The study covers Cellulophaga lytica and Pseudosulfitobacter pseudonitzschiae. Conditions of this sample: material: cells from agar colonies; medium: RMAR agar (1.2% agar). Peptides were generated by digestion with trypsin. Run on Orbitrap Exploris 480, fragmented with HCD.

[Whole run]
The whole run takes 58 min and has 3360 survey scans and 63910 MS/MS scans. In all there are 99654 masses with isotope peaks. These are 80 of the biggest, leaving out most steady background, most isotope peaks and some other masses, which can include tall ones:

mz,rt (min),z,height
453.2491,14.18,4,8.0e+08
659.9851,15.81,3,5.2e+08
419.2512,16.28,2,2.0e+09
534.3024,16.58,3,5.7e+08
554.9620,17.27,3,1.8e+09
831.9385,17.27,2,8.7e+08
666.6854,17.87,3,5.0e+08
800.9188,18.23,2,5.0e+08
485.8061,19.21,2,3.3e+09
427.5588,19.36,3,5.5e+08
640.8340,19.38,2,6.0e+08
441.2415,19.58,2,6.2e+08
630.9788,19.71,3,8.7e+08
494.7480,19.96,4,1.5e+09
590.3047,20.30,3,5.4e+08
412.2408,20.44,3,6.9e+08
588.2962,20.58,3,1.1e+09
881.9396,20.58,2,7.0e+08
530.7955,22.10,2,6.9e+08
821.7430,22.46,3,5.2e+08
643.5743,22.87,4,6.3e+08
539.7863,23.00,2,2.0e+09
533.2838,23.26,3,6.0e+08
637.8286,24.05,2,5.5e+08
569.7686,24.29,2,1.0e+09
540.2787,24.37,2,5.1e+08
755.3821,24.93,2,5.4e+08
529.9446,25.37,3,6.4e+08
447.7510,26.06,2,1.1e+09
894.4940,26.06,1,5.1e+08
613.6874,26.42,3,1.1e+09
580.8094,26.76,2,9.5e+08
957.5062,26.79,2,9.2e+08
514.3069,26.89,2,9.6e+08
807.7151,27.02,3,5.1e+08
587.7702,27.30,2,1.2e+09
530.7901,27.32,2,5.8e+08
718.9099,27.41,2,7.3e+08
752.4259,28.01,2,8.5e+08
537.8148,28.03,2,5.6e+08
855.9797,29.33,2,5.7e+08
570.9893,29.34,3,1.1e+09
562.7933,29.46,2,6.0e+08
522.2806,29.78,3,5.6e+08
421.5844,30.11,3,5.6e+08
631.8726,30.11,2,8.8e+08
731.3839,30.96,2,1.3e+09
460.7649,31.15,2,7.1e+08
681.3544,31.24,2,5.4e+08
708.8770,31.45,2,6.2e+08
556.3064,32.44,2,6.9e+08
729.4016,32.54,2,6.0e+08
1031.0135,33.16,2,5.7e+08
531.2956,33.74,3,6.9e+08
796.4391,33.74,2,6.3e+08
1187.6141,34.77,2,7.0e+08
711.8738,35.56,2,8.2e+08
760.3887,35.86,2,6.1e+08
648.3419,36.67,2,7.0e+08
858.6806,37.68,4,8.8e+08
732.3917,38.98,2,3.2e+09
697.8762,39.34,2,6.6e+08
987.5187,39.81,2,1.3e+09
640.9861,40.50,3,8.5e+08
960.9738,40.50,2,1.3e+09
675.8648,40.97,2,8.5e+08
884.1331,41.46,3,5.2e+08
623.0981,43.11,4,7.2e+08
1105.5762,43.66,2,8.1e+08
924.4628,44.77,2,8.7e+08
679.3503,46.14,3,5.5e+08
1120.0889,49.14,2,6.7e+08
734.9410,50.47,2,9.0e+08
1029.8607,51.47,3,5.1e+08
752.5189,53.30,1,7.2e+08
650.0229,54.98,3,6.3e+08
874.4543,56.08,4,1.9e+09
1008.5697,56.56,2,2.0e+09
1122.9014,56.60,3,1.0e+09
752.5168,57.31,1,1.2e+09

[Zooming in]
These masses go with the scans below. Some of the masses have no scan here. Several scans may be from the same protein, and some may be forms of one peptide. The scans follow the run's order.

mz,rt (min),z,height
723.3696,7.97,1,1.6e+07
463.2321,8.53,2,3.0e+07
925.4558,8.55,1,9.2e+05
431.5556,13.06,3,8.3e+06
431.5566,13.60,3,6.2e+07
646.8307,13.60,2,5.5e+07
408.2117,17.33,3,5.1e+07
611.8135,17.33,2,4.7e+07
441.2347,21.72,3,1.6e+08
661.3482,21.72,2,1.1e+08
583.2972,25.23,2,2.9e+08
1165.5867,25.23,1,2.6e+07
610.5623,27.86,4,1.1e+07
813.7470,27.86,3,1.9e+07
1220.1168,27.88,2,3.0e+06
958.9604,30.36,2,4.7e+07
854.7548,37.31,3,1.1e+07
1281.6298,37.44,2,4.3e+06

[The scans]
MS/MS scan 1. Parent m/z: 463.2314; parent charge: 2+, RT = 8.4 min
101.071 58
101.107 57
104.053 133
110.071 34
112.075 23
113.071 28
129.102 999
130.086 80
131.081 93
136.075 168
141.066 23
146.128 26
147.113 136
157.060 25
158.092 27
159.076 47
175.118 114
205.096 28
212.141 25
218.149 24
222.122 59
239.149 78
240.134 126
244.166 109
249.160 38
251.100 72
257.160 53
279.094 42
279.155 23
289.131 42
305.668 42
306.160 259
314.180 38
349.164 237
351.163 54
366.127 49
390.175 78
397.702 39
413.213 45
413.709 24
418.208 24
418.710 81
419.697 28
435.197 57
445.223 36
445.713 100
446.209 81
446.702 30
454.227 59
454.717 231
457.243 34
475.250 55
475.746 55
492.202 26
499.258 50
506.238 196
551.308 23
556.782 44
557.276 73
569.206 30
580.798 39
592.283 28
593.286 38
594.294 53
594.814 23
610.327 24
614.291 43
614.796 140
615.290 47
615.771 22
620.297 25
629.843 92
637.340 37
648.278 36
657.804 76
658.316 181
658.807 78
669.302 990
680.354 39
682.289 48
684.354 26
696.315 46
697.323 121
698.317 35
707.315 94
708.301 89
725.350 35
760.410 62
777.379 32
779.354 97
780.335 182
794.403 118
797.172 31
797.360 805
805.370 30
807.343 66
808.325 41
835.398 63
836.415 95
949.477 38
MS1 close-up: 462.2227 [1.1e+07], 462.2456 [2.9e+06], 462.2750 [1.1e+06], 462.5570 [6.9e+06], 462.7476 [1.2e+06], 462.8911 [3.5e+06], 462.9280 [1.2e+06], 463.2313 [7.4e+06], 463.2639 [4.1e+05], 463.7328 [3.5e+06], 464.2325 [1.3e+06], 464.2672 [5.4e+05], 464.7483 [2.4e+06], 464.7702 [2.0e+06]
Marked peaks: {"669.302": "y5+", "797.360": "y6+", "306.160": "y2+", "454.717": "p-NH3++", "506.238": "y4+", "780.335": "y6-NH3+", "136.075": "imm. Y", "104.053": "imm. M", "240.134": "b2-NH3+", "175.118": "y1+", "779.354": "y6-H2O+", "390.175": "y6-H2O++", "239.149": "b2-H2O+", "454.227": "p-H2O++", "101.071": "imm. Q", "101.107": "a1+", "435.197": "y3+", "257.160": "b2+", "289.131": "y2-NH3+", "158.092": "y1-NH3+", "620.297": "b5+"}
Best match: KQYAEMR (prob. 99%)

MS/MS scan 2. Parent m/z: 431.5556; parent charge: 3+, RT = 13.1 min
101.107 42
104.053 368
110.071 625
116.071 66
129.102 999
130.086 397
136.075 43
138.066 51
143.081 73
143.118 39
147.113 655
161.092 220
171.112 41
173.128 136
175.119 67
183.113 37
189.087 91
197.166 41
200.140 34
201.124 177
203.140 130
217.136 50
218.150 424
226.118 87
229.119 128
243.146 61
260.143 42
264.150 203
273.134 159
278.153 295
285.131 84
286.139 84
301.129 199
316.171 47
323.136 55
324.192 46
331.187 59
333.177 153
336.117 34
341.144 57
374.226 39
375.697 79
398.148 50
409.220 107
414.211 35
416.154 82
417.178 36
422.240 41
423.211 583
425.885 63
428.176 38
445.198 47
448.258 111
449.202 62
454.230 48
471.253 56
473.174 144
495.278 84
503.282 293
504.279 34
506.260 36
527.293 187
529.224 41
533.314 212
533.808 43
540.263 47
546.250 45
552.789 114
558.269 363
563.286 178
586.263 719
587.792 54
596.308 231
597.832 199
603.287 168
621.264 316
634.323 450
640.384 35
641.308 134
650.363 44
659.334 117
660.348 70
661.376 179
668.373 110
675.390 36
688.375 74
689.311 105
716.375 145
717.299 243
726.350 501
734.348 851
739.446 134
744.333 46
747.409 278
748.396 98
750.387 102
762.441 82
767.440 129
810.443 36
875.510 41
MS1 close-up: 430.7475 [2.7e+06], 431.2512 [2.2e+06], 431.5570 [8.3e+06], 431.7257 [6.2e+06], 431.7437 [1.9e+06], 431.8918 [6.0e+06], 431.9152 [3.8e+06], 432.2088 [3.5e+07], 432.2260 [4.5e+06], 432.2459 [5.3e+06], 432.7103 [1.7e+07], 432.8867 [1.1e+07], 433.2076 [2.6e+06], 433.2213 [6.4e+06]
Marked peaks: {"129.102": "y1-H2O+", "147.113": "y1+", "634.323": "y6+", "218.150": "y2+", "130.086": "y1-NH3+", "104.053": "imm. M", "503.282": "y5+", "747.409": "y7+", "596.308": "y11++", "161.092": "a2+", "201.124": "y2-NH3+", "333.177": "y3+", "659.334": "b6+", "552.789": "y10++", "189.087": "b2+", "286.139": "int. AVD", "495.278": "y9++", "425.885": "p-NH3+++", "471.253": "int. DNKI", "587.792": "y11-NH3++", "316.171": "int. IMA", "546.250": "b5+", "101.107": "imm. K", "875.510": "y8+", "529.224": "b5-NH3+", "417.178": "int. MAVD", "200.140": "y2-H2O+"}
Best match: TSDNKIMAVDAK (prob. 99%)
Further peaks fit a co-eluting peptide: HYDGLMK (2+), giving y2+ 278.153, b2+ 301.129, b3+ 416.154, y4+ 448.258, y5+ 563.286, b5+ 586.263, b6+ 717.299, y6+ 726.350

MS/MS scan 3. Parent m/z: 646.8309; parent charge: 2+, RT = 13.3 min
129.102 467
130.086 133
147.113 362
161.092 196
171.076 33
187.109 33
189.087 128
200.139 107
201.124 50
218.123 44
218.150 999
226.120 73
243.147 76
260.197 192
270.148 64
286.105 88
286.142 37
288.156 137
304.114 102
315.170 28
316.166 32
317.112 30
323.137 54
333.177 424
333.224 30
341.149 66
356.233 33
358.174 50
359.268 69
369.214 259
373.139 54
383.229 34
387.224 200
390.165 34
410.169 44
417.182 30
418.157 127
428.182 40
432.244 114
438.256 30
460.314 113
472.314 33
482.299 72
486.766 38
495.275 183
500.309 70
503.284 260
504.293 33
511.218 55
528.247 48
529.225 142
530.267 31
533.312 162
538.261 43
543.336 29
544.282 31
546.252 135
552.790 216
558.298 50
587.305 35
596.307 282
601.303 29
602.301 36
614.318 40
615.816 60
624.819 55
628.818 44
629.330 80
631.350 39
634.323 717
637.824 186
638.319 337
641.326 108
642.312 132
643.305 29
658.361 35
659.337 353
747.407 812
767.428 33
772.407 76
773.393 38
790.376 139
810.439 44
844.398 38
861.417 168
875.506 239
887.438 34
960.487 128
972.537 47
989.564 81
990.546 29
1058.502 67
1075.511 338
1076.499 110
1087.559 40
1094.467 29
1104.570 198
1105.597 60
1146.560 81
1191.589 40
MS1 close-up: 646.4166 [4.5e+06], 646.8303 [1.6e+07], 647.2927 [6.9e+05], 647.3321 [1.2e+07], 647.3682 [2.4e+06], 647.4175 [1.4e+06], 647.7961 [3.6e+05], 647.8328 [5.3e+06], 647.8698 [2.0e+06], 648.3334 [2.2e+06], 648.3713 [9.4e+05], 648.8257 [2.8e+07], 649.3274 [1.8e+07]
The same neutral mass as scan 2, at another charge and at about the same time. Recurring here: scan 2's y3+, y5+, y6+, y7+, y8+, y9++, y10++ and y11++.
Marked peaks: {"218.150": "y2+", "747.407": "y7+", "634.323": "y6+", "129.102": "y1-H2O+", "333.177": "y3+", "147.113": "y1+", "659.337": "b6+", "1075.511": "b10+", "638.319": "p-NH3++", "596.307": "y11++", "503.284": "y5+", "875.506": "y8+", "552.790": "y10++", "1104.570": "y10+", "161.092": "a2+", "637.824": "p-H2O++", "495.275": "y9++", "861.417": "b8+", "529.225": "b5-NH3+", "790.376": "b7+", "546.252": "b5+", "130.086": "y1-NH3+", "642.312": "b6-NH3+", "189.087": "b2+", "960.487": "b9+", "418.157": "b4+", "432.244": "y4+", "641.326": "b6-H2O+", "200.139": "y2-H2O+", "304.114": "b3+", "286.105": "b3-H2O+", "1146.560": "b11+", "243.147": "int. NK", "358.174": "int. DNK", "201.124": "y2-NH3+", "528.247": "b5-H2O+", "538.261": "b10++", "1087.559": "y10-NH3+", "486.766": "y9-NH3++", "844.398": "b8-NH3+", "286.142": "int. AVD", "587.305": "y11-H2O++", "390.165": "a4+", "171.076": "b2-H2O+", "544.282": "y10-NH3++", "317.112": "int. SDN", "417.182": "int. MAVD", "438.256": "y8++", "315.170": "y3-H2O+"}
Best match: TSDNKIMAVDAK (prob. 99%)

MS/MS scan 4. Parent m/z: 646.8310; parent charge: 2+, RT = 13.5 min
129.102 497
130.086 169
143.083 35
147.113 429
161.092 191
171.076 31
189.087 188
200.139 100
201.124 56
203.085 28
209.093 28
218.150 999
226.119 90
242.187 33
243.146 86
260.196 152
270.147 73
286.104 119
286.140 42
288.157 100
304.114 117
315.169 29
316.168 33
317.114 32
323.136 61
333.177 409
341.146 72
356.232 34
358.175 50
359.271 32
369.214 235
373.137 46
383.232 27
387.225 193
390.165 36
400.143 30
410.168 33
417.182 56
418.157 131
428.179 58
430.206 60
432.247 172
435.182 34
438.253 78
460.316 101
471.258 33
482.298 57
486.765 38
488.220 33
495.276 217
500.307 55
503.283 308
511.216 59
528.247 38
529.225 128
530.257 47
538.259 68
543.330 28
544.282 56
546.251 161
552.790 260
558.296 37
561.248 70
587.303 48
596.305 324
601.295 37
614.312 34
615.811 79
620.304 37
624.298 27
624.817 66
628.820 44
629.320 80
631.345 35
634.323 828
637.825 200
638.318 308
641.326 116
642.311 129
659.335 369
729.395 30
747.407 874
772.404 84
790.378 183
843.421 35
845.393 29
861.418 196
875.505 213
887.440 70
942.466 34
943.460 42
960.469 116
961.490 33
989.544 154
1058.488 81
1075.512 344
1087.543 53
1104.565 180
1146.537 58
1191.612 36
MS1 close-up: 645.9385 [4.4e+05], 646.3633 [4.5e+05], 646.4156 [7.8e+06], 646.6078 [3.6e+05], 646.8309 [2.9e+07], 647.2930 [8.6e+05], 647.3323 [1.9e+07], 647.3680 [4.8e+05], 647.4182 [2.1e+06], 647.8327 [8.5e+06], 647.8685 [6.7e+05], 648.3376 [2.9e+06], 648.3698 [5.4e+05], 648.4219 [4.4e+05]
The same precursor as scan 3 and at about the same time. Recurring here: scan 3's y6+, y7+, y8+, y8++, y9++, y10+, y10++ and y11++.
Marked peaks: {"218.150": "y2+", "747.407": "y7+", "634.323": "y6+", "129.102": "y1-H2O+", "147.113": "y1+", "333.177": "y3+", "659.335": "b6+", "1075.512": "b10+", "596.305": "y11++", "638.318": "p-NH3++", "503.283": "y5+", "552.790": "y10++", "495.276": "y9++", "875.505": "y8+", "637.825": "p-H2O++", "861.418": "b8+", "161.092": "a2+", "189.087": "b2+", "790.378": "b7+", "1104.565": "y10+", "432.247": "y4+", "130.086": "y1-NH3+", "546.251": "b5+", "989.544": "y9+", "418.157": "b4+", "642.311": "b6-NH3+", "529.225": "b5-NH3+", "286.104": "b3-H2O+", "304.114": "b3+", "641.326": "b6-H2O+", "200.139": "y2-H2O+", "243.146": "int. NK", "1058.488": "b10-NH3+", "438.253": "y8++", "538.259": "b10++", "1146.537": "b11+", "417.182": "int. MAVD", "201.124": "y2-NH3+", "1087.543": "y10-NH3+", "587.303": "y11-H2O++", "286.140": "int. AVD", "943.460": "b9-NH3+", "528.247": "b5-H2O+", "486.765": "y9-NH3++", "1191.612": "y11+", "631.345": "a6+", "356.232": "int. NKI", "942.466": "b9-H2O+", "471.258": "int. DNKI", "316.168": "int. IMA", "242.187": "int. KI", "171.076": "b2-H2O+", "729.395": "y7-H2O+", "400.143": "b4-H2O+", "315.169": "y3-H2O+", "203.085": "int. MA"}
Best match: TSDNKIMAVDAK (prob. 99%)

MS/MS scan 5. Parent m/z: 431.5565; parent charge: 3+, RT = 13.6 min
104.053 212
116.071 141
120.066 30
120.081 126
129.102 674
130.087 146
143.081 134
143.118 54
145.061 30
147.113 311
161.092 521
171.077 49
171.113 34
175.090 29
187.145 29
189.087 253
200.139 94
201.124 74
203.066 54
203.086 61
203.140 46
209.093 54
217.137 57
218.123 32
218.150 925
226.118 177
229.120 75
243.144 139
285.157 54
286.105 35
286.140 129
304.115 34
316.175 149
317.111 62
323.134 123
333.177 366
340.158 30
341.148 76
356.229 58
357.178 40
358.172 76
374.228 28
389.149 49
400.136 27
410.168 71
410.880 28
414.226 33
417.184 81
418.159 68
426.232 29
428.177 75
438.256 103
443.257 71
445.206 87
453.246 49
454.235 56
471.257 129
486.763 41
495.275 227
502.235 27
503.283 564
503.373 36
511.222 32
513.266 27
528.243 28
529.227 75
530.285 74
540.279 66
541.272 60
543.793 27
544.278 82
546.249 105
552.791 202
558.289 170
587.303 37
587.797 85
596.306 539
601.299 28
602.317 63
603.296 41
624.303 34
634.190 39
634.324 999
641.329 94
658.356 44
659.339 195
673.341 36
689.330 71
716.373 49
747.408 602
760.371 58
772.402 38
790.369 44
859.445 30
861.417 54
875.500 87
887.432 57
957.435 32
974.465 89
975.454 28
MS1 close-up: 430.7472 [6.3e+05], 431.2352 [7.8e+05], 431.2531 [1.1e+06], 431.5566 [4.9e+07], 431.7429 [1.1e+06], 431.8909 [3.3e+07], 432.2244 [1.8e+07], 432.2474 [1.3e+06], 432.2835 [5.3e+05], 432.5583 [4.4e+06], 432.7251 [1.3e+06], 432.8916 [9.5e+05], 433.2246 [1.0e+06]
The same neutral mass as scan 4, in a different charge state and at about the same time. Shared peaks include scan 4's y5+, y6+, y7+, y8+, y8++, y9++, y10++ and y11++.
Marked peaks: {"634.324": "y6+", "218.150": "y2+", "129.102": "y1-H2O+", "747.408": "y7+", "503.283": "y5+", "596.306": "y11++", "161.092": "a2+", "333.177": "y3+", "147.113": "y1+", "189.087": "b2+", "495.275": "y9++", "104.053": "imm. M", "552.791": "y10++", "659.339": "b6+", "130.087": "y1-NH3+", "243.144": "int. NK", "286.140": "int. AVD", "471.257": "int. DNKI", "546.249": "b5+", "438.256": "y8++", "200.139": "y2-H2O+", "641.329": "b6-H2O+", "445.206": "int. SDNK", "875.500": "y8+", "587.797": "y11-NH3++", "544.278": "y10-NH3++", "358.172": "int. DNK", "529.227": "b5-NH3+", "201.124": "y2-NH3+", "418.159": "b4+", "317.111": "int. SDN", "203.086": "int. MA", "356.229": "int. NKI", "143.118": "int. AV-CO", "203.066": "int. SD", "861.417": "b8+", "171.077": "b2-H2O+", "486.763": "y9-NH3++", "357.178": "int. AVDA", "587.303": "y11-H2O++", "286.105": "b3-H2O+", "304.115": "b3+", "171.113": "int. AV", "175.090": "int. MA-CO", "528.243": "b5-H2O+"}
Best match: TSDNKIMAVDAK (prob. 99%)

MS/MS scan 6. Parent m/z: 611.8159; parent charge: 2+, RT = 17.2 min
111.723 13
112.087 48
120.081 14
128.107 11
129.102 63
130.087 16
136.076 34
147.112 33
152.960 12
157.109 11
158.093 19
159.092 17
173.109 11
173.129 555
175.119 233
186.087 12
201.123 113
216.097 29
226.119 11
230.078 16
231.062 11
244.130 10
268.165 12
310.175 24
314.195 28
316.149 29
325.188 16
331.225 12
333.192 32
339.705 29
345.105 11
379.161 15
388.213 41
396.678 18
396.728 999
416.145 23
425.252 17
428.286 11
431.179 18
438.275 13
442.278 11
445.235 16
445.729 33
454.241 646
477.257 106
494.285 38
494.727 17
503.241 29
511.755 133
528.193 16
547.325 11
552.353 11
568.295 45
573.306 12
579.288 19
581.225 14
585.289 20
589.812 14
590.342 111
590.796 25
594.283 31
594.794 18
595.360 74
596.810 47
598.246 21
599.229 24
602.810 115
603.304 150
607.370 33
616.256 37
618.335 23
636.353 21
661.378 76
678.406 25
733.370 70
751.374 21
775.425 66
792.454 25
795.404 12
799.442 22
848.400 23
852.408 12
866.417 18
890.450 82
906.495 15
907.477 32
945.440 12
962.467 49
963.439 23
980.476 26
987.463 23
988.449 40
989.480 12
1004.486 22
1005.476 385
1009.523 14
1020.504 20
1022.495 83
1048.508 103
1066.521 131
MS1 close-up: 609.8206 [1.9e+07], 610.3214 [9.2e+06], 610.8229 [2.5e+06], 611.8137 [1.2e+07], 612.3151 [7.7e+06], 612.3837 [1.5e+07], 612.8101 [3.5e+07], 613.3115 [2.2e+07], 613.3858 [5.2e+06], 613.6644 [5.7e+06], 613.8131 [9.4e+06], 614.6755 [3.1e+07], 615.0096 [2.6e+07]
Marked peaks: {"396.728": "y6++", "454.241": "y7++", "173.129": "a2+", "1005.476": "y8-NH3+", "175.119": "y1+", "603.304": "p-NH3++", "511.755": "y8++", "602.810": "p-H2O++", "201.123": "b2+", "590.342": "y4-NH3+", "477.257": "y3-NH3+", "1048.508": "b9+", "1022.495": "y8+", "890.450": "y7-NH3+", "661.378": "y5-NH3+", "775.425": "y6-NH3+", "112.087": "imm. R-NH3", "568.295": "y9++", "388.213": "y6-NH3++", "494.285": "y3+", "616.256": "b6+", "136.076": "imm. Y", "607.370": "y4+", "445.729": "y7-NH3++", "907.477": "y7+", "316.149": "b3+", "339.705": "y5++", "503.241": "y8-NH3++", "314.195": "y2-NH3+", "678.406": "y5+", "792.454": "y6+", "599.229": "b6-NH3+", "416.145": "int. DDNA", "1004.486": "y8-H2O+", "598.246": "b6-H2O+", "158.093": "y1-NH3+", "431.179": "b4+", "445.235": "y7-H2O++", "528.193": "b5-NH3+", "230.078": "int. DN", "331.225": "y2+", "186.087": "int. NA", "345.105": "int. DDN", "157.109": "y1-H2O+", "231.062": "int. DD"}
Best match: SIDDNALYRR (prob. 99%)

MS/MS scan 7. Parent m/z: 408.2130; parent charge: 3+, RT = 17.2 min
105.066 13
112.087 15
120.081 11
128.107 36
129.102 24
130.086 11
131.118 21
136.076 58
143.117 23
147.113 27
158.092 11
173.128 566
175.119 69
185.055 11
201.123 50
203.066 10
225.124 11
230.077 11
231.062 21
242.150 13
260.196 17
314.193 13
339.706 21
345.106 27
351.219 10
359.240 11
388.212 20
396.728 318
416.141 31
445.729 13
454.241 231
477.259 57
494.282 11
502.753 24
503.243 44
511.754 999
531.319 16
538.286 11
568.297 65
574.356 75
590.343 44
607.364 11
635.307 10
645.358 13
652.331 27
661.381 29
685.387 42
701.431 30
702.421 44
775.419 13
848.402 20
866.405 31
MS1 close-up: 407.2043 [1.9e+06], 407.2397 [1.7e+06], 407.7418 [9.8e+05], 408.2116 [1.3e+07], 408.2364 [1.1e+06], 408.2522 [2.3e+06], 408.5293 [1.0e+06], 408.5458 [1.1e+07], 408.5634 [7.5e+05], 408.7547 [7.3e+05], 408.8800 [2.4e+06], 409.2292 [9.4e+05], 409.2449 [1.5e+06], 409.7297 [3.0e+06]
The same neutral mass as scan 6, in a different charge state and at about the same time. Recurring here: that scan's y1+, y3+, y4+, y5++, y6++, y7++, y8++ and y9++.
Marked peaks: {"511.754": "y8++", "173.128": "a2+", "396.728": "y6++", "454.241": "y7++", "175.119": "y1+", "568.297": "y9++", "136.076": "imm. Y", "477.259": "y3-NH3+", "201.123": "b2+", "590.343": "y4-NH3+", "503.243": "y8-NH3++", "416.141": "int. DDNA", "661.381": "y5-NH3+", "345.106": "int. DDN", "502.753": "y8-H2O++", "339.706": "y5++", "231.062": "int. DD", "388.212": "y6-NH3++", "112.087": "imm. R-NH3", "775.419": "y6-NH3+", "445.729": "y7-NH3++", "314.193": "y2-NH3+", "158.092": "y1-NH3+", "230.077": "int. DN", "494.282": "y3+", "607.364": "y4+", "203.066": "int. DD-CO"}
Best match: SIDDNALYRR (prob. 99%)

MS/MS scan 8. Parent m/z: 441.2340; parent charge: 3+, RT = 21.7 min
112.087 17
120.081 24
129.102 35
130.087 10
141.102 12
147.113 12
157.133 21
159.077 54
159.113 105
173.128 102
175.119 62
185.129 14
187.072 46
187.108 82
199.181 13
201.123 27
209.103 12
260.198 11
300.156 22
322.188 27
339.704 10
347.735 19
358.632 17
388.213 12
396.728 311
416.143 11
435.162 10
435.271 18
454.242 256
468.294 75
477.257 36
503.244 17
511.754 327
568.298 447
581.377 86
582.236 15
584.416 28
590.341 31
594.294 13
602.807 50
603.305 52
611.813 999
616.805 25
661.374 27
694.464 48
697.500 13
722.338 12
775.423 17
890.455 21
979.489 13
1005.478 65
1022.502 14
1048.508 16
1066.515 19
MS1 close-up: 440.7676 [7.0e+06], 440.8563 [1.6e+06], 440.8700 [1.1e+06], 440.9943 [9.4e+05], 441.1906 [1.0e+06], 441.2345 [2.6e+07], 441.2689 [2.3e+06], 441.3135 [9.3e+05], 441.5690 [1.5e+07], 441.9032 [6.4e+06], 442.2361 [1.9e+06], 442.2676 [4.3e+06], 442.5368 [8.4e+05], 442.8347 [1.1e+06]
Relative to scan 6, this peptide measures about 99.06 Da heavier. Shared peaks include that scan's y1+, y5++, y6++, y7++, y8+, y8++ and y9++.
Marked peaks: {"611.813": "y10++", "568.298": "y9++", "511.754": "y8++", "396.728": "y6++", "454.242": "y7++", "159.113": "a2+", "173.128": "int. SI-CO", "187.108": "b2+", "1005.478": "y8-NH3+", "175.119": "y1+", "603.305": "y10-NH3++", "602.807": "y10-H2O++", "477.257": "y3-NH3+", "590.341": "y4-NH3+", "201.123": "int. SI", "661.374": "y5-NH3+", "157.133": "int. AL-CO", "890.455": "y7-NH3+", "112.087": "imm. R-NH3", "775.423": "y6-NH3+", "503.244": "y8-NH3++", "1022.502": "y8+", "185.129": "int. AL", "388.213": "y6-NH3++", "416.143": "int. DDNA", "339.704": "y5++"}
Best match: VSIDDNALYRR (prob. 99%)

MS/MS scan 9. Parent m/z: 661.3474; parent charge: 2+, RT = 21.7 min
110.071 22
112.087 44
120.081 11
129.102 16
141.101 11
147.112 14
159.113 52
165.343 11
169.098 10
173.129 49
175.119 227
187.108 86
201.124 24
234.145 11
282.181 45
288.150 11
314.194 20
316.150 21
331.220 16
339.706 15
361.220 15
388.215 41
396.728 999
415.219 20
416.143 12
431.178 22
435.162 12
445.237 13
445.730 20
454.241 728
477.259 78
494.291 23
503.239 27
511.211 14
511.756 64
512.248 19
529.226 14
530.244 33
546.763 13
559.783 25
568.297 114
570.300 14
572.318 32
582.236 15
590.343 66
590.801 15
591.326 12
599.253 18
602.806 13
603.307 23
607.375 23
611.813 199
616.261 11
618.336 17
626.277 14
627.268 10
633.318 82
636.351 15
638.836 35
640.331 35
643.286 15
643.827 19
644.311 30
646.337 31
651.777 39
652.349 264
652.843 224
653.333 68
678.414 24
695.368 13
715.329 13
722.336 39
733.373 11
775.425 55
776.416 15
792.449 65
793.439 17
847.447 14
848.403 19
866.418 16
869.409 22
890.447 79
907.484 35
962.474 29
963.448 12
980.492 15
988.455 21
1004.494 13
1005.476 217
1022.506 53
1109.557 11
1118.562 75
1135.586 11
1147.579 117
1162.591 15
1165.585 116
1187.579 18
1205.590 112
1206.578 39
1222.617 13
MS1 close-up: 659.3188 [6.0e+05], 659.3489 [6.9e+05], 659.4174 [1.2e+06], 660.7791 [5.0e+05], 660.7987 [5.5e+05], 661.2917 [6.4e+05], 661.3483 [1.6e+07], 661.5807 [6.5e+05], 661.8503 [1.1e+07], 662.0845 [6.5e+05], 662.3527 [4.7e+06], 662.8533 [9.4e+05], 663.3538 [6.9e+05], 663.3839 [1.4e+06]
The same neutral mass as scan 8, at another charge and at about the same time. Recurring here: that scan's y1+, y5++, y6++, y7++, y8+, y8++, y9++ and y10++.
Marked peaks: {"396.728": "y6++", "454.241": "y7++", "175.119": "y1+", "1005.476": "y8-NH3+", "611.813": "y10++", "1147.579": "b10+", "568.297": "y9++", "1205.590": "y10-NH3+", "187.108": "b2+", "890.447": "y7-NH3+", "477.259": "y3-NH3+", "1118.562": "y9-NH3+", "590.343": "y4-NH3+", "792.449": "y6+", "511.756": "y8++", "775.425": "y6-NH3+", "1022.506": "y8+", "159.113": "a2+", "173.129": "int. SI-CO", "282.181": "b3-H2O+", "112.087": "imm. R-NH3", "388.215": "y6-NH3++", "907.484": "y7+", "530.244": "b5+", "503.239": "y8-NH3++", "559.783": "y9-NH3++", "201.124": "int. SI", "431.178": "int. SIDD", "316.150": "int. SID", "445.730": "y7-NH3++", "415.219": "b4+", "314.194": "y2-NH3+", "331.220": "y2+", "339.706": "y5++", "626.277": "b6-H2O+", "602.806": "y10-H2O++", "1222.617": "y10+", "715.329": "b7+", "1004.494": "y8-H2O+", "445.237": "y7-H2O++", "416.143": "int. DDNA", "1135.586": "y9+", "627.268": "b6-NH3+", "169.098": "b2-H2O+"}
Best match: VSIDDNALYRR (prob. 99%)

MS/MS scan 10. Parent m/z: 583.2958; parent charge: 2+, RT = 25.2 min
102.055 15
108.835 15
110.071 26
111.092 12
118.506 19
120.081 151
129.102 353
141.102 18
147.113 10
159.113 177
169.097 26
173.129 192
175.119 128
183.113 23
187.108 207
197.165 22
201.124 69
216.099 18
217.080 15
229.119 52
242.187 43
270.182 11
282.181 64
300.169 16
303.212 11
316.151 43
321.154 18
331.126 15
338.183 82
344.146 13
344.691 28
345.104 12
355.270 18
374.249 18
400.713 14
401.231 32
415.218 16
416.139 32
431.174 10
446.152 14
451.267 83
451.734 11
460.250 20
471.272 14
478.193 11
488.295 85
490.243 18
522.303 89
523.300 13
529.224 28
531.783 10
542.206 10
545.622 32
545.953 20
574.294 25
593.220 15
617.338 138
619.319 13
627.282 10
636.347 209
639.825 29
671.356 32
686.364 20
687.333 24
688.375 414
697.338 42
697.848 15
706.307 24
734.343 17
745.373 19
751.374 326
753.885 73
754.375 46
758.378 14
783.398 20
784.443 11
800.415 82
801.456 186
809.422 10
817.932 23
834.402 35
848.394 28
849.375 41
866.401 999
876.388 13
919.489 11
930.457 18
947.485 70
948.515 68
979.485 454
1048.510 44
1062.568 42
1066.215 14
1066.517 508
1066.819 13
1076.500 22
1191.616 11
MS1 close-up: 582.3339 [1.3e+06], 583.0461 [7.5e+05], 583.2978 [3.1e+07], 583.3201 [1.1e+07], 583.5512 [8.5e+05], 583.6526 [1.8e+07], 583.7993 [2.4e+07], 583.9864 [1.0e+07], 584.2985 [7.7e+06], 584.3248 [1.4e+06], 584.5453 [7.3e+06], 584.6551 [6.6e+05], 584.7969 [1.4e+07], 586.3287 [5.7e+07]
Against scan 8, this peptide measures about 156.10 Da lighter. The peaks in common include that scan's b2+ and y1+. Shifted by that mass, divided by the ion's charge: that scan's y8+ to 866.401 (y7+ here), y9++ to 490.243 (y8++ here).
Marked peaks: {"866.401": "y7+", "1066.517": "y9+", "979.485": "y8+", "751.374": "y6+", "636.347": "y5+", "187.108": "b2+", "173.129": "int. SI-CO", "159.113": "a2+", "175.119": "y1+", "522.303": "y4+", "451.267": "y3+", "338.183": "y2+", "201.124": "int. SI", "282.181": "b3-H2O+", "229.119": "int. ID", "1048.510": "y9-H2O+", "316.151": "int. SID", "849.375": "y7-NH3+", "416.139": "int. DDNA", "848.394": "y7-H2O+", "169.097": "b2-H2O+", "574.294": "p-H2O++", "183.113": "int. SI-H2O", "490.243": "y8++", "321.154": "y2-NH3+", "734.343": "y6-NH3+", "415.218": "b4+", "344.146": "int. IDD", "619.319": "y5-NH3+", "345.104": "int. DDN", "431.174": "int. SIDD"}
Best match: VSIDDNALYR (prob. 99%)
Further peaks fit a co-eluting peptide: LKLDSENFLAENAKR (3+), giving b2+ 242.187, y2+ 303.212, b3+ 355.270, y3+ 374.249, y4+ 488.295, y5+ 617.338, y6+ 688.375, b7+ 800.415, y7+ 801.456, b8+ 947.485, y9+ 1062.568, y10+ 1191.616

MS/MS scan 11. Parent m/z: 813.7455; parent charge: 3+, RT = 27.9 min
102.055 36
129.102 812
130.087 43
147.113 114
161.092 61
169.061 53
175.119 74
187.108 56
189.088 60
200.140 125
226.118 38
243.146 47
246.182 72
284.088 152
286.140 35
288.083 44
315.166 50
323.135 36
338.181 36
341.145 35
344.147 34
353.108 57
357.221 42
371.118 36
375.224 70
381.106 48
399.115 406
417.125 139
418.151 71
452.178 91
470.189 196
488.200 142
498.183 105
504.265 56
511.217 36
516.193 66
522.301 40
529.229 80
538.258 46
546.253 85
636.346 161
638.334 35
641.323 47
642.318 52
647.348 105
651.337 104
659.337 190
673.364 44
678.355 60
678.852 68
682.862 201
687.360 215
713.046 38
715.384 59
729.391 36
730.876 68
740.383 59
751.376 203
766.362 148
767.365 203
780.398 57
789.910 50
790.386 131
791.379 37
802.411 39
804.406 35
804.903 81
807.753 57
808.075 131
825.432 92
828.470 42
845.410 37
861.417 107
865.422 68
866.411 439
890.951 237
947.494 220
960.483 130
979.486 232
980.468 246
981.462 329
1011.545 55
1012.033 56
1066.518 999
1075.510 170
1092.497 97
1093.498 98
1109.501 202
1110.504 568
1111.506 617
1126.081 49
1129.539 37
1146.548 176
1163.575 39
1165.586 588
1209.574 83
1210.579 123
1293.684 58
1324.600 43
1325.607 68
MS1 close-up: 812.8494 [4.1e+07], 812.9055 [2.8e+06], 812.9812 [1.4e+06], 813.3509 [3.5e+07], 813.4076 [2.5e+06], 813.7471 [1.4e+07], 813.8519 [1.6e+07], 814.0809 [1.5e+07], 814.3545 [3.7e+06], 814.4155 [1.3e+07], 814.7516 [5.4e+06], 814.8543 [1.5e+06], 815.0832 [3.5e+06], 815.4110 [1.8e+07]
Compared with scan 5, the neutral mass is about 1146.57 Da heavier. Recurring here: scan 5's b2+, b5+, b6+ and b8+. Shifted by that mass, divided by the ion's charge: scan 5's y1+ to 1293.684 (y11+ here), y8++ to 1011.545 (y18++ here), y10++ to 1126.081 (y20++ here).
Marked peaks: {"1066.518": "y9+", "1165.586": "y10+", "890.951": "y16++", "979.486": "y8+", "947.494": "y17++", "687.360": "b13++", "751.376": "y6+", "682.862": "y12++", "659.337": "b6+", "1146.548": "b11+", "1075.510": "b10+", "636.346": "y5+", "790.386": "b7+", "808.075": "p-NH3+++", "960.483": "b9+", "200.140": "int. AK", "861.417": "b8+", "647.348": "y11++", "825.432": "y15++", "546.253": "b5+", "529.229": "b5-NH3+", "175.119": "y1+", "678.852": "b13-NH3++", "730.876": "b14++", "161.092": "a2+", "189.088": "b2+", "678.355": "b13-H2O++", "740.383": "y13++", "1293.684": "y11+", "187.108": "int. VS", "1011.545": "y18++", "315.166": "int. DAK", "789.910": "y14++", "1126.081": "y20++", "641.323": "b6-H2O+", "243.146": "int. NK", "538.258": "b10++", "522.301": "y4+", "338.181": "y2+", "638.334": "y11-H2O++", "286.140": "int. AVD", "344.147": "int. IDD"}
Best match: TSDNKIMAVDAKVSIDDNALYR (prob. 99%)
Further peaks fit a co-eluting peptide: EGDDVEDVDFEEVK (2+), giving y1+ 147.113, y2+ 246.182, y3+ 375.224, b4+ 417.125, y4+ 504.265, b5+ 516.193, y5+ 651.337, y6+ 766.362, y9+ 1109.501

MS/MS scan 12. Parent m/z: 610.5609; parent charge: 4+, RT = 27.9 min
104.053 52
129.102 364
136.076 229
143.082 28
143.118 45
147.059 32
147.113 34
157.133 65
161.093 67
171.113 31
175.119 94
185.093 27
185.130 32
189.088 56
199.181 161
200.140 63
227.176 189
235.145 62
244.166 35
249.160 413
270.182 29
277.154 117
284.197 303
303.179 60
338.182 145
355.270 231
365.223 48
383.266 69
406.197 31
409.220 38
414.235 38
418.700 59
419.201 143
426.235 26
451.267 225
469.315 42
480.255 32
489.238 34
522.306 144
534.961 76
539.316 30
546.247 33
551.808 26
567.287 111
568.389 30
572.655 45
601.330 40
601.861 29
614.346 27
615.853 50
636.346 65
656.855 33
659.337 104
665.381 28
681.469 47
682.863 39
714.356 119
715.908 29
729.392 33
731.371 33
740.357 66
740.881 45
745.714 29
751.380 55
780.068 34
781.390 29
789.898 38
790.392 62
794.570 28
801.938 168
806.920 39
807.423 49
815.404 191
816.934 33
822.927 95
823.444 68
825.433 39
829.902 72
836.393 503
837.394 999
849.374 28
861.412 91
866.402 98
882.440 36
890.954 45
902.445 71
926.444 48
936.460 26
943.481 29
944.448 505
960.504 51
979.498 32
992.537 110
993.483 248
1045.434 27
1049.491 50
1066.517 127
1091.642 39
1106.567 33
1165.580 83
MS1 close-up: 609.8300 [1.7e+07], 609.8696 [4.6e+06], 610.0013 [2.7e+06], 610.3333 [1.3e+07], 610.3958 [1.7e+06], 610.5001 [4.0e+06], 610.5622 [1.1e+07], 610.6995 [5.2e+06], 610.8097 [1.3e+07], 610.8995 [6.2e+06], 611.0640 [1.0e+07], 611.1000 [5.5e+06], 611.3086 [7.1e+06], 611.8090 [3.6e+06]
Same neutral mass as scan 11, at another charge and at about the same time. Recurring here: that scan's y6+, y8+, y9+, y10+, y12++, y14++, y15++ and y16++.
Marked peaks: {"136.076": "imm. Y", "451.267": "y3+", "338.182": "y2+", "522.306": "y4+", "1066.517": "y9+", "659.337": "b6+", "866.402": "y7+", "175.119": "y1+", "861.412": "b8+", "1165.580": "y10+", "902.445": "b17++", "161.093": "a2+", "636.346": "y5+", "790.392": "b7+", "189.088": "b2+", "751.380": "y6+", "104.053": "imm. M", "1049.491": "y9-NH3+", "890.954": "y16++", "682.863": "y12++", "825.433": "y15++", "414.235": "int. VDAK", "789.898": "y14++", "882.440": "y16-NH3++", "780.068": "y21+++", "546.247": "b5+", "731.371": "y13-H2O++", "979.498": "y8+", "781.390": "y14-NH3++", "849.374": "y7-NH3+"}
Best match: TSDNKIMAVDAKVSIDDNALYR (prob. 99%)
Further peaks fit a co-eluting peptide: ILGVPSYADAGR (2+), giving b2+ 227.176, b3+ 284.197, y3+ 303.179, b4+ 383.266, y8+ 836.393

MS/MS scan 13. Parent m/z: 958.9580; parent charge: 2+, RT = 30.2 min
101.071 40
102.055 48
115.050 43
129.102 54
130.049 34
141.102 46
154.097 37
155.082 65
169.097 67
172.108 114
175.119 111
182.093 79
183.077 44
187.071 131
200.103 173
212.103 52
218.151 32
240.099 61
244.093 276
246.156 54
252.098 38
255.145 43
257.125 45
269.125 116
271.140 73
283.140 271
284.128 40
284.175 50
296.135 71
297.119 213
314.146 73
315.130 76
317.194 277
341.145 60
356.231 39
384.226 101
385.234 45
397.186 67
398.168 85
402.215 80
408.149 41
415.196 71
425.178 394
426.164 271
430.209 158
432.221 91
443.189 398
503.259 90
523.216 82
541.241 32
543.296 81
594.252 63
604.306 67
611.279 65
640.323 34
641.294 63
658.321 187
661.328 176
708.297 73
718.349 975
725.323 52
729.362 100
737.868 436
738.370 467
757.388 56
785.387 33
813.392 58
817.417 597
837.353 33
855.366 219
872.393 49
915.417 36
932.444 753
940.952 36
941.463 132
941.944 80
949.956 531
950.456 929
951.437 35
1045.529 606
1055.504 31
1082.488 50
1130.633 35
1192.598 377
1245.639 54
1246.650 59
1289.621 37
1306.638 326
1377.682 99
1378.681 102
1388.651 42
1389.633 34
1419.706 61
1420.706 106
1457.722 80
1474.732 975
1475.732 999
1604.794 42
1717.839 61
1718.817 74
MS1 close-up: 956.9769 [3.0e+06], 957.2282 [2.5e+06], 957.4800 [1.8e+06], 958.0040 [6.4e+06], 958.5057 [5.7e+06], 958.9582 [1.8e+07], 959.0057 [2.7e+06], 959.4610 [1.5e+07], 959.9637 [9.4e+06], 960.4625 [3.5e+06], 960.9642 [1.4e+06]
Marked peaks: {"1475.732": "y15+ isotope", "718.349": "y8+", "1474.732": "y15+", "950.456": "p-H2O++ isotope", "932.444": "y10+", "1045.529": "y11+", "817.417": "y9+", "949.956": "p-H2O++", "738.370": "y15++ isotope", "737.868": "y15++", "443.189": "b5+", "425.178": "b5-H2O+", "1192.598": "y12+", "1306.638": "y13+", "317.194": "y3+", "244.093": "int. GGE", "283.140": "int. PAN", "426.164": "b5-NH3+", "855.366": "b9-NH3+", "297.119": "b4-NH3+", "658.321": "int. PANFLD", "661.328": "y7+", "200.103": "b2+", "430.209": "int. PANF", "187.071": "int. GE", "172.108": "a2+", "175.119": "y1+", "1378.681": "y14+ isotope", "729.362": "y15-NH3++", "1377.682": "y14+", "432.221": "y4+", "503.259": "y5+", "523.216": "b6-NH3+", "543.296": "int. PANFL", "182.093": "b2-H2O+", "315.130": "int. AGGE", "314.146": "b4+", "708.297": "b8-NH3+", "415.196": "y4-NH3+", "296.135": "b4-H2O+", "604.306": "y6+", "169.097": "int. PA", "611.279": "b7+", "594.252": "b7-NH3+", "240.099": "b3-NH3+", "341.145": "int. GGEP", "246.156": "y2+", "725.323": "b8+", "1082.488": "b11-H2O+", "872.393": "b9+", "102.055": "imm. E", "141.102": "int. PA-CO", "257.125": "b3+", "183.077": "b2-NH3+", "115.050": "int. GG", "101.071": "a1+", "1289.621": "y13-NH3+", "915.417": "y10-NH3+"}
Best match: QAGGEPANFLDVGGTADAAR (prob. 99%)

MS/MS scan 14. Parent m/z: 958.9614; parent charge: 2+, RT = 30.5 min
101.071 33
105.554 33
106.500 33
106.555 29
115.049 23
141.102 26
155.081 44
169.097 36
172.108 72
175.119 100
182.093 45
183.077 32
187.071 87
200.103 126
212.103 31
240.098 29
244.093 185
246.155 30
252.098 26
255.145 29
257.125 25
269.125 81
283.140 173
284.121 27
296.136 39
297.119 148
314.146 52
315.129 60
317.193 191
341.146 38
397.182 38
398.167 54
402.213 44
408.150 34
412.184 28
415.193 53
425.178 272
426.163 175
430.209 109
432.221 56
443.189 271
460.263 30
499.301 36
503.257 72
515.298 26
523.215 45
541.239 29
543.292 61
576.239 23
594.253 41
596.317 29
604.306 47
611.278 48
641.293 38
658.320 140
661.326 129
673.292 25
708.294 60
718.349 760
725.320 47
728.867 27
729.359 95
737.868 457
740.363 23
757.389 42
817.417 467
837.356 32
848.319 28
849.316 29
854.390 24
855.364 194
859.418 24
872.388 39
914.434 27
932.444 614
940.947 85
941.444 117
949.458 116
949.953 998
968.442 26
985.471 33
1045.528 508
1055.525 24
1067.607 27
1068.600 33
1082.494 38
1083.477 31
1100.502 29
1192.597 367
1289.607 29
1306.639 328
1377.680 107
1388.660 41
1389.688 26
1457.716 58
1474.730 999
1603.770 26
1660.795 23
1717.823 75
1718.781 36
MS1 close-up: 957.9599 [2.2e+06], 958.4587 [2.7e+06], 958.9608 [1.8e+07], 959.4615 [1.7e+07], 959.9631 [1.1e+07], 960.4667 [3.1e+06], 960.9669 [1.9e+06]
The same precursor as scan 13 and at about the same time. Shared peaks include scan 13's y9+, y10+, y11+, y12+, y13+, y14+, y15+ and y15++.
Marked peaks: {"1474.730": "y15+", "949.953": "p-H2O++", "718.349": "y8+", "932.444": "y10+", "1045.528": "y11+", "817.417": "y9+", "737.868": "y15++", "1192.597": "y12+", "1306.639": "y13+", "425.178": "b5-H2O+", "443.189": "b5+", "855.364": "b9-NH3+", "317.193": "y3+", "244.093": "int. GGE", "426.163": "b5-NH3+", "283.140": "int. PAN", "297.119": "b4-NH3+", "658.320": "int. PANFLD", "661.326": "y7+", "200.103": "b2+", "430.209": "int. PANF", "1377.680": "y14+", "175.119": "y1+", "729.359": "y15-NH3++", "187.071": "int. GE", "1717.823": "y18+", "172.108": "a2+", "503.257": "y5+", "543.292": "int. PANFL", "708.294": "b8-NH3+", "315.129": "int. AGGE", "1457.716": "y15-NH3+", "432.221": "y4+", "415.193": "y4-NH3+", "314.146": "b4+", "611.278": "b7+", "604.306": "y6+", "725.320": "b8+", "182.093": "b2-H2O+", "523.215": "b6-NH3+", "594.253": "b7-NH3+", "872.388": "b9+", "296.136": "b4-H2O+", "1082.494": "b11-H2O+", "341.146": "int. GGEP", "169.097": "int. PA", "985.471": "b10+", "101.071": "a1+", "183.077": "b2-NH3+", "1083.477": "b11-NH3+", "246.155": "y2+", "240.098": "b3-NH3+", "1100.502": "b11+", "1289.607": "y13-NH3+", "412.184": "int. EPAN", "728.867": "y15-H2O++", "914.434": "y10-H2O+", "968.442": "b10-NH3+", "141.102": "int. PA-CO", "1603.770": "y16+", "257.125": "b3+", "859.418": "y18++", "115.049": "int. GG", "1660.795": "y17+"}
Best match: QAGGEPANFLDVGGTADAAR (prob. 99%)

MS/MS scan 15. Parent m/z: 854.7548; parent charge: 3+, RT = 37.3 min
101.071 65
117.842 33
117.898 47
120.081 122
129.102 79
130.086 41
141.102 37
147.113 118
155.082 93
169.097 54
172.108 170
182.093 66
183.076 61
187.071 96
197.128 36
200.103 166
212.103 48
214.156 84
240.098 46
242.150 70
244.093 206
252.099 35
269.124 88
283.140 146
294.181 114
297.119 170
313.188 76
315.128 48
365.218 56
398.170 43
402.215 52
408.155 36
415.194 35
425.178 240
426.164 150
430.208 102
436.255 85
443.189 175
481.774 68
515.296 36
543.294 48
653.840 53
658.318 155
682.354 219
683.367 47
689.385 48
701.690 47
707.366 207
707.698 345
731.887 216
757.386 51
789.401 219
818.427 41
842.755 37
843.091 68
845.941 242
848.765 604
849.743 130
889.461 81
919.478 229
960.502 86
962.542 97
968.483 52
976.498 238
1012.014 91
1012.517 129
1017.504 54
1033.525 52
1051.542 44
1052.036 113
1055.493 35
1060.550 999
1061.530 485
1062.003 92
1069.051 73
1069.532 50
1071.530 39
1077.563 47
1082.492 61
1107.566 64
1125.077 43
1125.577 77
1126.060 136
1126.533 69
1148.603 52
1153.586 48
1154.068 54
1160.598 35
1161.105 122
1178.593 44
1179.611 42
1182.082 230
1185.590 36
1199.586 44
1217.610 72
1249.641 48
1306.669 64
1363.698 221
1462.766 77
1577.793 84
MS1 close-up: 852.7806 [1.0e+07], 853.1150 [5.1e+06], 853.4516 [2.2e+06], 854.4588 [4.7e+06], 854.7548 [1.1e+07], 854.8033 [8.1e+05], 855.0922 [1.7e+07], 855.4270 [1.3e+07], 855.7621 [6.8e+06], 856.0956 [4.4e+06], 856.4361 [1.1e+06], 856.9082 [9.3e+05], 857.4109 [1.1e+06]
Relative to scan 14, this peptide measures about 645.33 Da heavier. The peaks in common include scan 14's b2+ and b5+. Shifted by that mass: that scan's y3+ to 962.542 (y9+ here), y4+ to 1077.563 (y10+ here), y5+ to 1148.603 (y11+ here), y6+ to 1249.641 (y12+ here), y7+ to 1306.669 (y13+ here).
Marked peaks: {"1060.550": "y21++", "845.941": "y17++", "425.178": "b5-H2O+", "976.498": "y19++", "1182.082": "y24++", "919.478": "y18++", "1363.698": "y14+", "789.401": "y16++", "682.354": "y14++", "731.887": "y15++", "244.093": "int. GGE", "443.189": "b5+", "172.108": "a2+", "297.119": "b4-NH3+", "200.103": "b2+", "658.318": "int. PANFLD", "426.164": "b5-NH3+", "283.140": "int. PAN", "1012.517": "y20++ isotope", "120.081": "imm. F", "147.113": "y1+", "294.181": "y2+", "1052.036": "y21-NH3++", "430.208": "int. PANF", "962.542": "y9+", "187.071": "int. GE", "1012.014": "y20++", "436.255": "y4+", "1577.793": "y16+", "129.102": "y1-H2O+", "1462.766": "y15+", "1217.610": "y25++", "1126.533": "b24-NH3++", "481.774": "y9++", "182.093": "b2-H2O+", "101.071": "a1+", "1306.669": "y13+", "1082.492": "b11-H2O+", "183.076": "b2-NH3+", "365.218": "y3+", "169.097": "int. PA", "653.840": "y13++", "1148.603": "y11+", "1249.641": "y12+", "1153.586": "y23++", "315.128": "int. AGGE", "543.294": "int. PANFL", "1077.563": "y10+", "240.098": "b3-NH3+", "1051.542": "y21-H2O++", "130.086": "y1-NH3+", "141.102": "int. PA-CO", "415.194": "a5+", "1055.493": "b22-NH3++"}
Best match: QAGGEPANFLDVGGTADAARVEAAFK (prob. 90%)

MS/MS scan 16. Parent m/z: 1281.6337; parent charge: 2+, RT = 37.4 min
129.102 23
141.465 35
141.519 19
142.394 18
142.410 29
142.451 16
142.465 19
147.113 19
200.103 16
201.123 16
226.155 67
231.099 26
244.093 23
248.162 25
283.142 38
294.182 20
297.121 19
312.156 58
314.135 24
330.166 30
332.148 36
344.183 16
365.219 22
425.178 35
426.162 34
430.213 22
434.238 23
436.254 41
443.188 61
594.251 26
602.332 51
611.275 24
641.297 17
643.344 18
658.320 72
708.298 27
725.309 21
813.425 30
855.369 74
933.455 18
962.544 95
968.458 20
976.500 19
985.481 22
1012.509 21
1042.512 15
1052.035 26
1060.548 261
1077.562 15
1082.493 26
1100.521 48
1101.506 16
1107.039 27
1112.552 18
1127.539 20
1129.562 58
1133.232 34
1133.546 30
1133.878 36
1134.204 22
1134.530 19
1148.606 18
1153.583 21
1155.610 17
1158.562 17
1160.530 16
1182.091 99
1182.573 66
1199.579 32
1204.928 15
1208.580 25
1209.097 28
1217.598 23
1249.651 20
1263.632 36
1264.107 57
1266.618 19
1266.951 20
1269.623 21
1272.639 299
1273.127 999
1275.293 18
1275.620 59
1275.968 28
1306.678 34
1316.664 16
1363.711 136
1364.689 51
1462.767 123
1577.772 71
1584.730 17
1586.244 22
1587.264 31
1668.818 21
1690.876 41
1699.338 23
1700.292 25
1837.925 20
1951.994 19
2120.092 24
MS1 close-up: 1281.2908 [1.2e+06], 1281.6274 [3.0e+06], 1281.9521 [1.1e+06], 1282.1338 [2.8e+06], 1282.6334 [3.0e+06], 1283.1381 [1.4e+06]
Same neutral mass as scan 15, in a different charge state and at about the same time. Shared peaks include scan 15's y14+, y15+, y16+, y19++, y21++, y23++, y24++ and y25++.
Marked peaks: {"1273.127": "p-NH3++", "1272.639": "p-H2O++", "1060.548": "y21++", "1363.711": "y14+", "1462.767": "y15+", "1182.091": "y24++", "962.544": "y9+", "855.369": "b9-NH3+", "658.320": "int. PANFLD", "1577.772": "y16+", "443.188": "b5+", "1100.521": "b11+", "1690.876": "y17+", "436.254": "y4+", "283.142": "int. PAN", "425.178": "b5-H2O+", "426.162": "b5-NH3+", "1306.678": "y13+", "1199.579": "b12+", "1209.097": "y25-NH3++", "708.298": "b8-NH3+", "1052.035": "y21-NH3++", "594.251": "b7-NH3+", "1082.493": "b11-H2O+", "1208.580": "b25++", "2120.092": "y21+", "611.275": "b7+", "244.093": "int. GGE", "1217.598": "y25++", "129.102": "y1-H2O+", "365.219": "y3+", "985.481": "b10+", "1153.583": "y23++", "725.309": "b8+", "294.182": "y2+", "1249.651": "y12+", "968.458": "b10-NH3+", "1837.925": "y18+", "147.113": "y1+", "976.500": "y19++", "297.121": "b4-NH3+", "1951.994": "y19+", "1148.606": "y11+", "200.103": "b2+", "1077.562": "y10+"}
Best match: QAGGEPANFLDVGGTADAARVEAAFK (prob. 99%)

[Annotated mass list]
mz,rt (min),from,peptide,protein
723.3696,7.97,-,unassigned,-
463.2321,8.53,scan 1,KQYAEMR,sucC
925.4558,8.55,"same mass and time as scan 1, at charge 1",KQYAEMR,sucC
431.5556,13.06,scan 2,TSDNKIMAVDAK,sucC
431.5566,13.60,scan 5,TSDNKIMAVDAK,sucC
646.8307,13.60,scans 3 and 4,TSDNKIMAVDAK,sucC
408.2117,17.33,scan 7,SIDDNALYRR,sucC
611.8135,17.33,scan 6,SIDDNALYRR,sucC
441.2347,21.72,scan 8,VSIDDNALYRR,sucC
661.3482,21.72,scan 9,VSIDDNALYRR,sucC
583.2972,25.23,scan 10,VSIDDNALYR,sucC
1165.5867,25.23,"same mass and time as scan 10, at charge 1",VSIDDNALYR,sucC
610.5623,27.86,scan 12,TSDNKIMAVDAKVSIDDNALYR,sucC
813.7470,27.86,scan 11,TSDNKIMAVDAKVSIDDNALYR,sucC
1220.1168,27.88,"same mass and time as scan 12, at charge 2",TSDNKIMAVDAKVSIDDNALYR,sucC
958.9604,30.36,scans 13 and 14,QAGGEPANFLDVGGTADAAR,sucC
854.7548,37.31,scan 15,QAGGEPANFLDVGGTADAARVEAAFK,sucC
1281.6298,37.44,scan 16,QAGGEPANFLDVGGTADAARVEAAFK,sucC

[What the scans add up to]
- Scans 1, 2, 3, 4, 5, 6, 7, 8, 9, 10, 11, 12, 13, 14, 15 and 16: 8 peptides of Succinate--CoA ligase [ADP-forming] subunit beta (sucC, F0RFX9). These scans cover residues 213-242 and 287-312 of its 396 residues.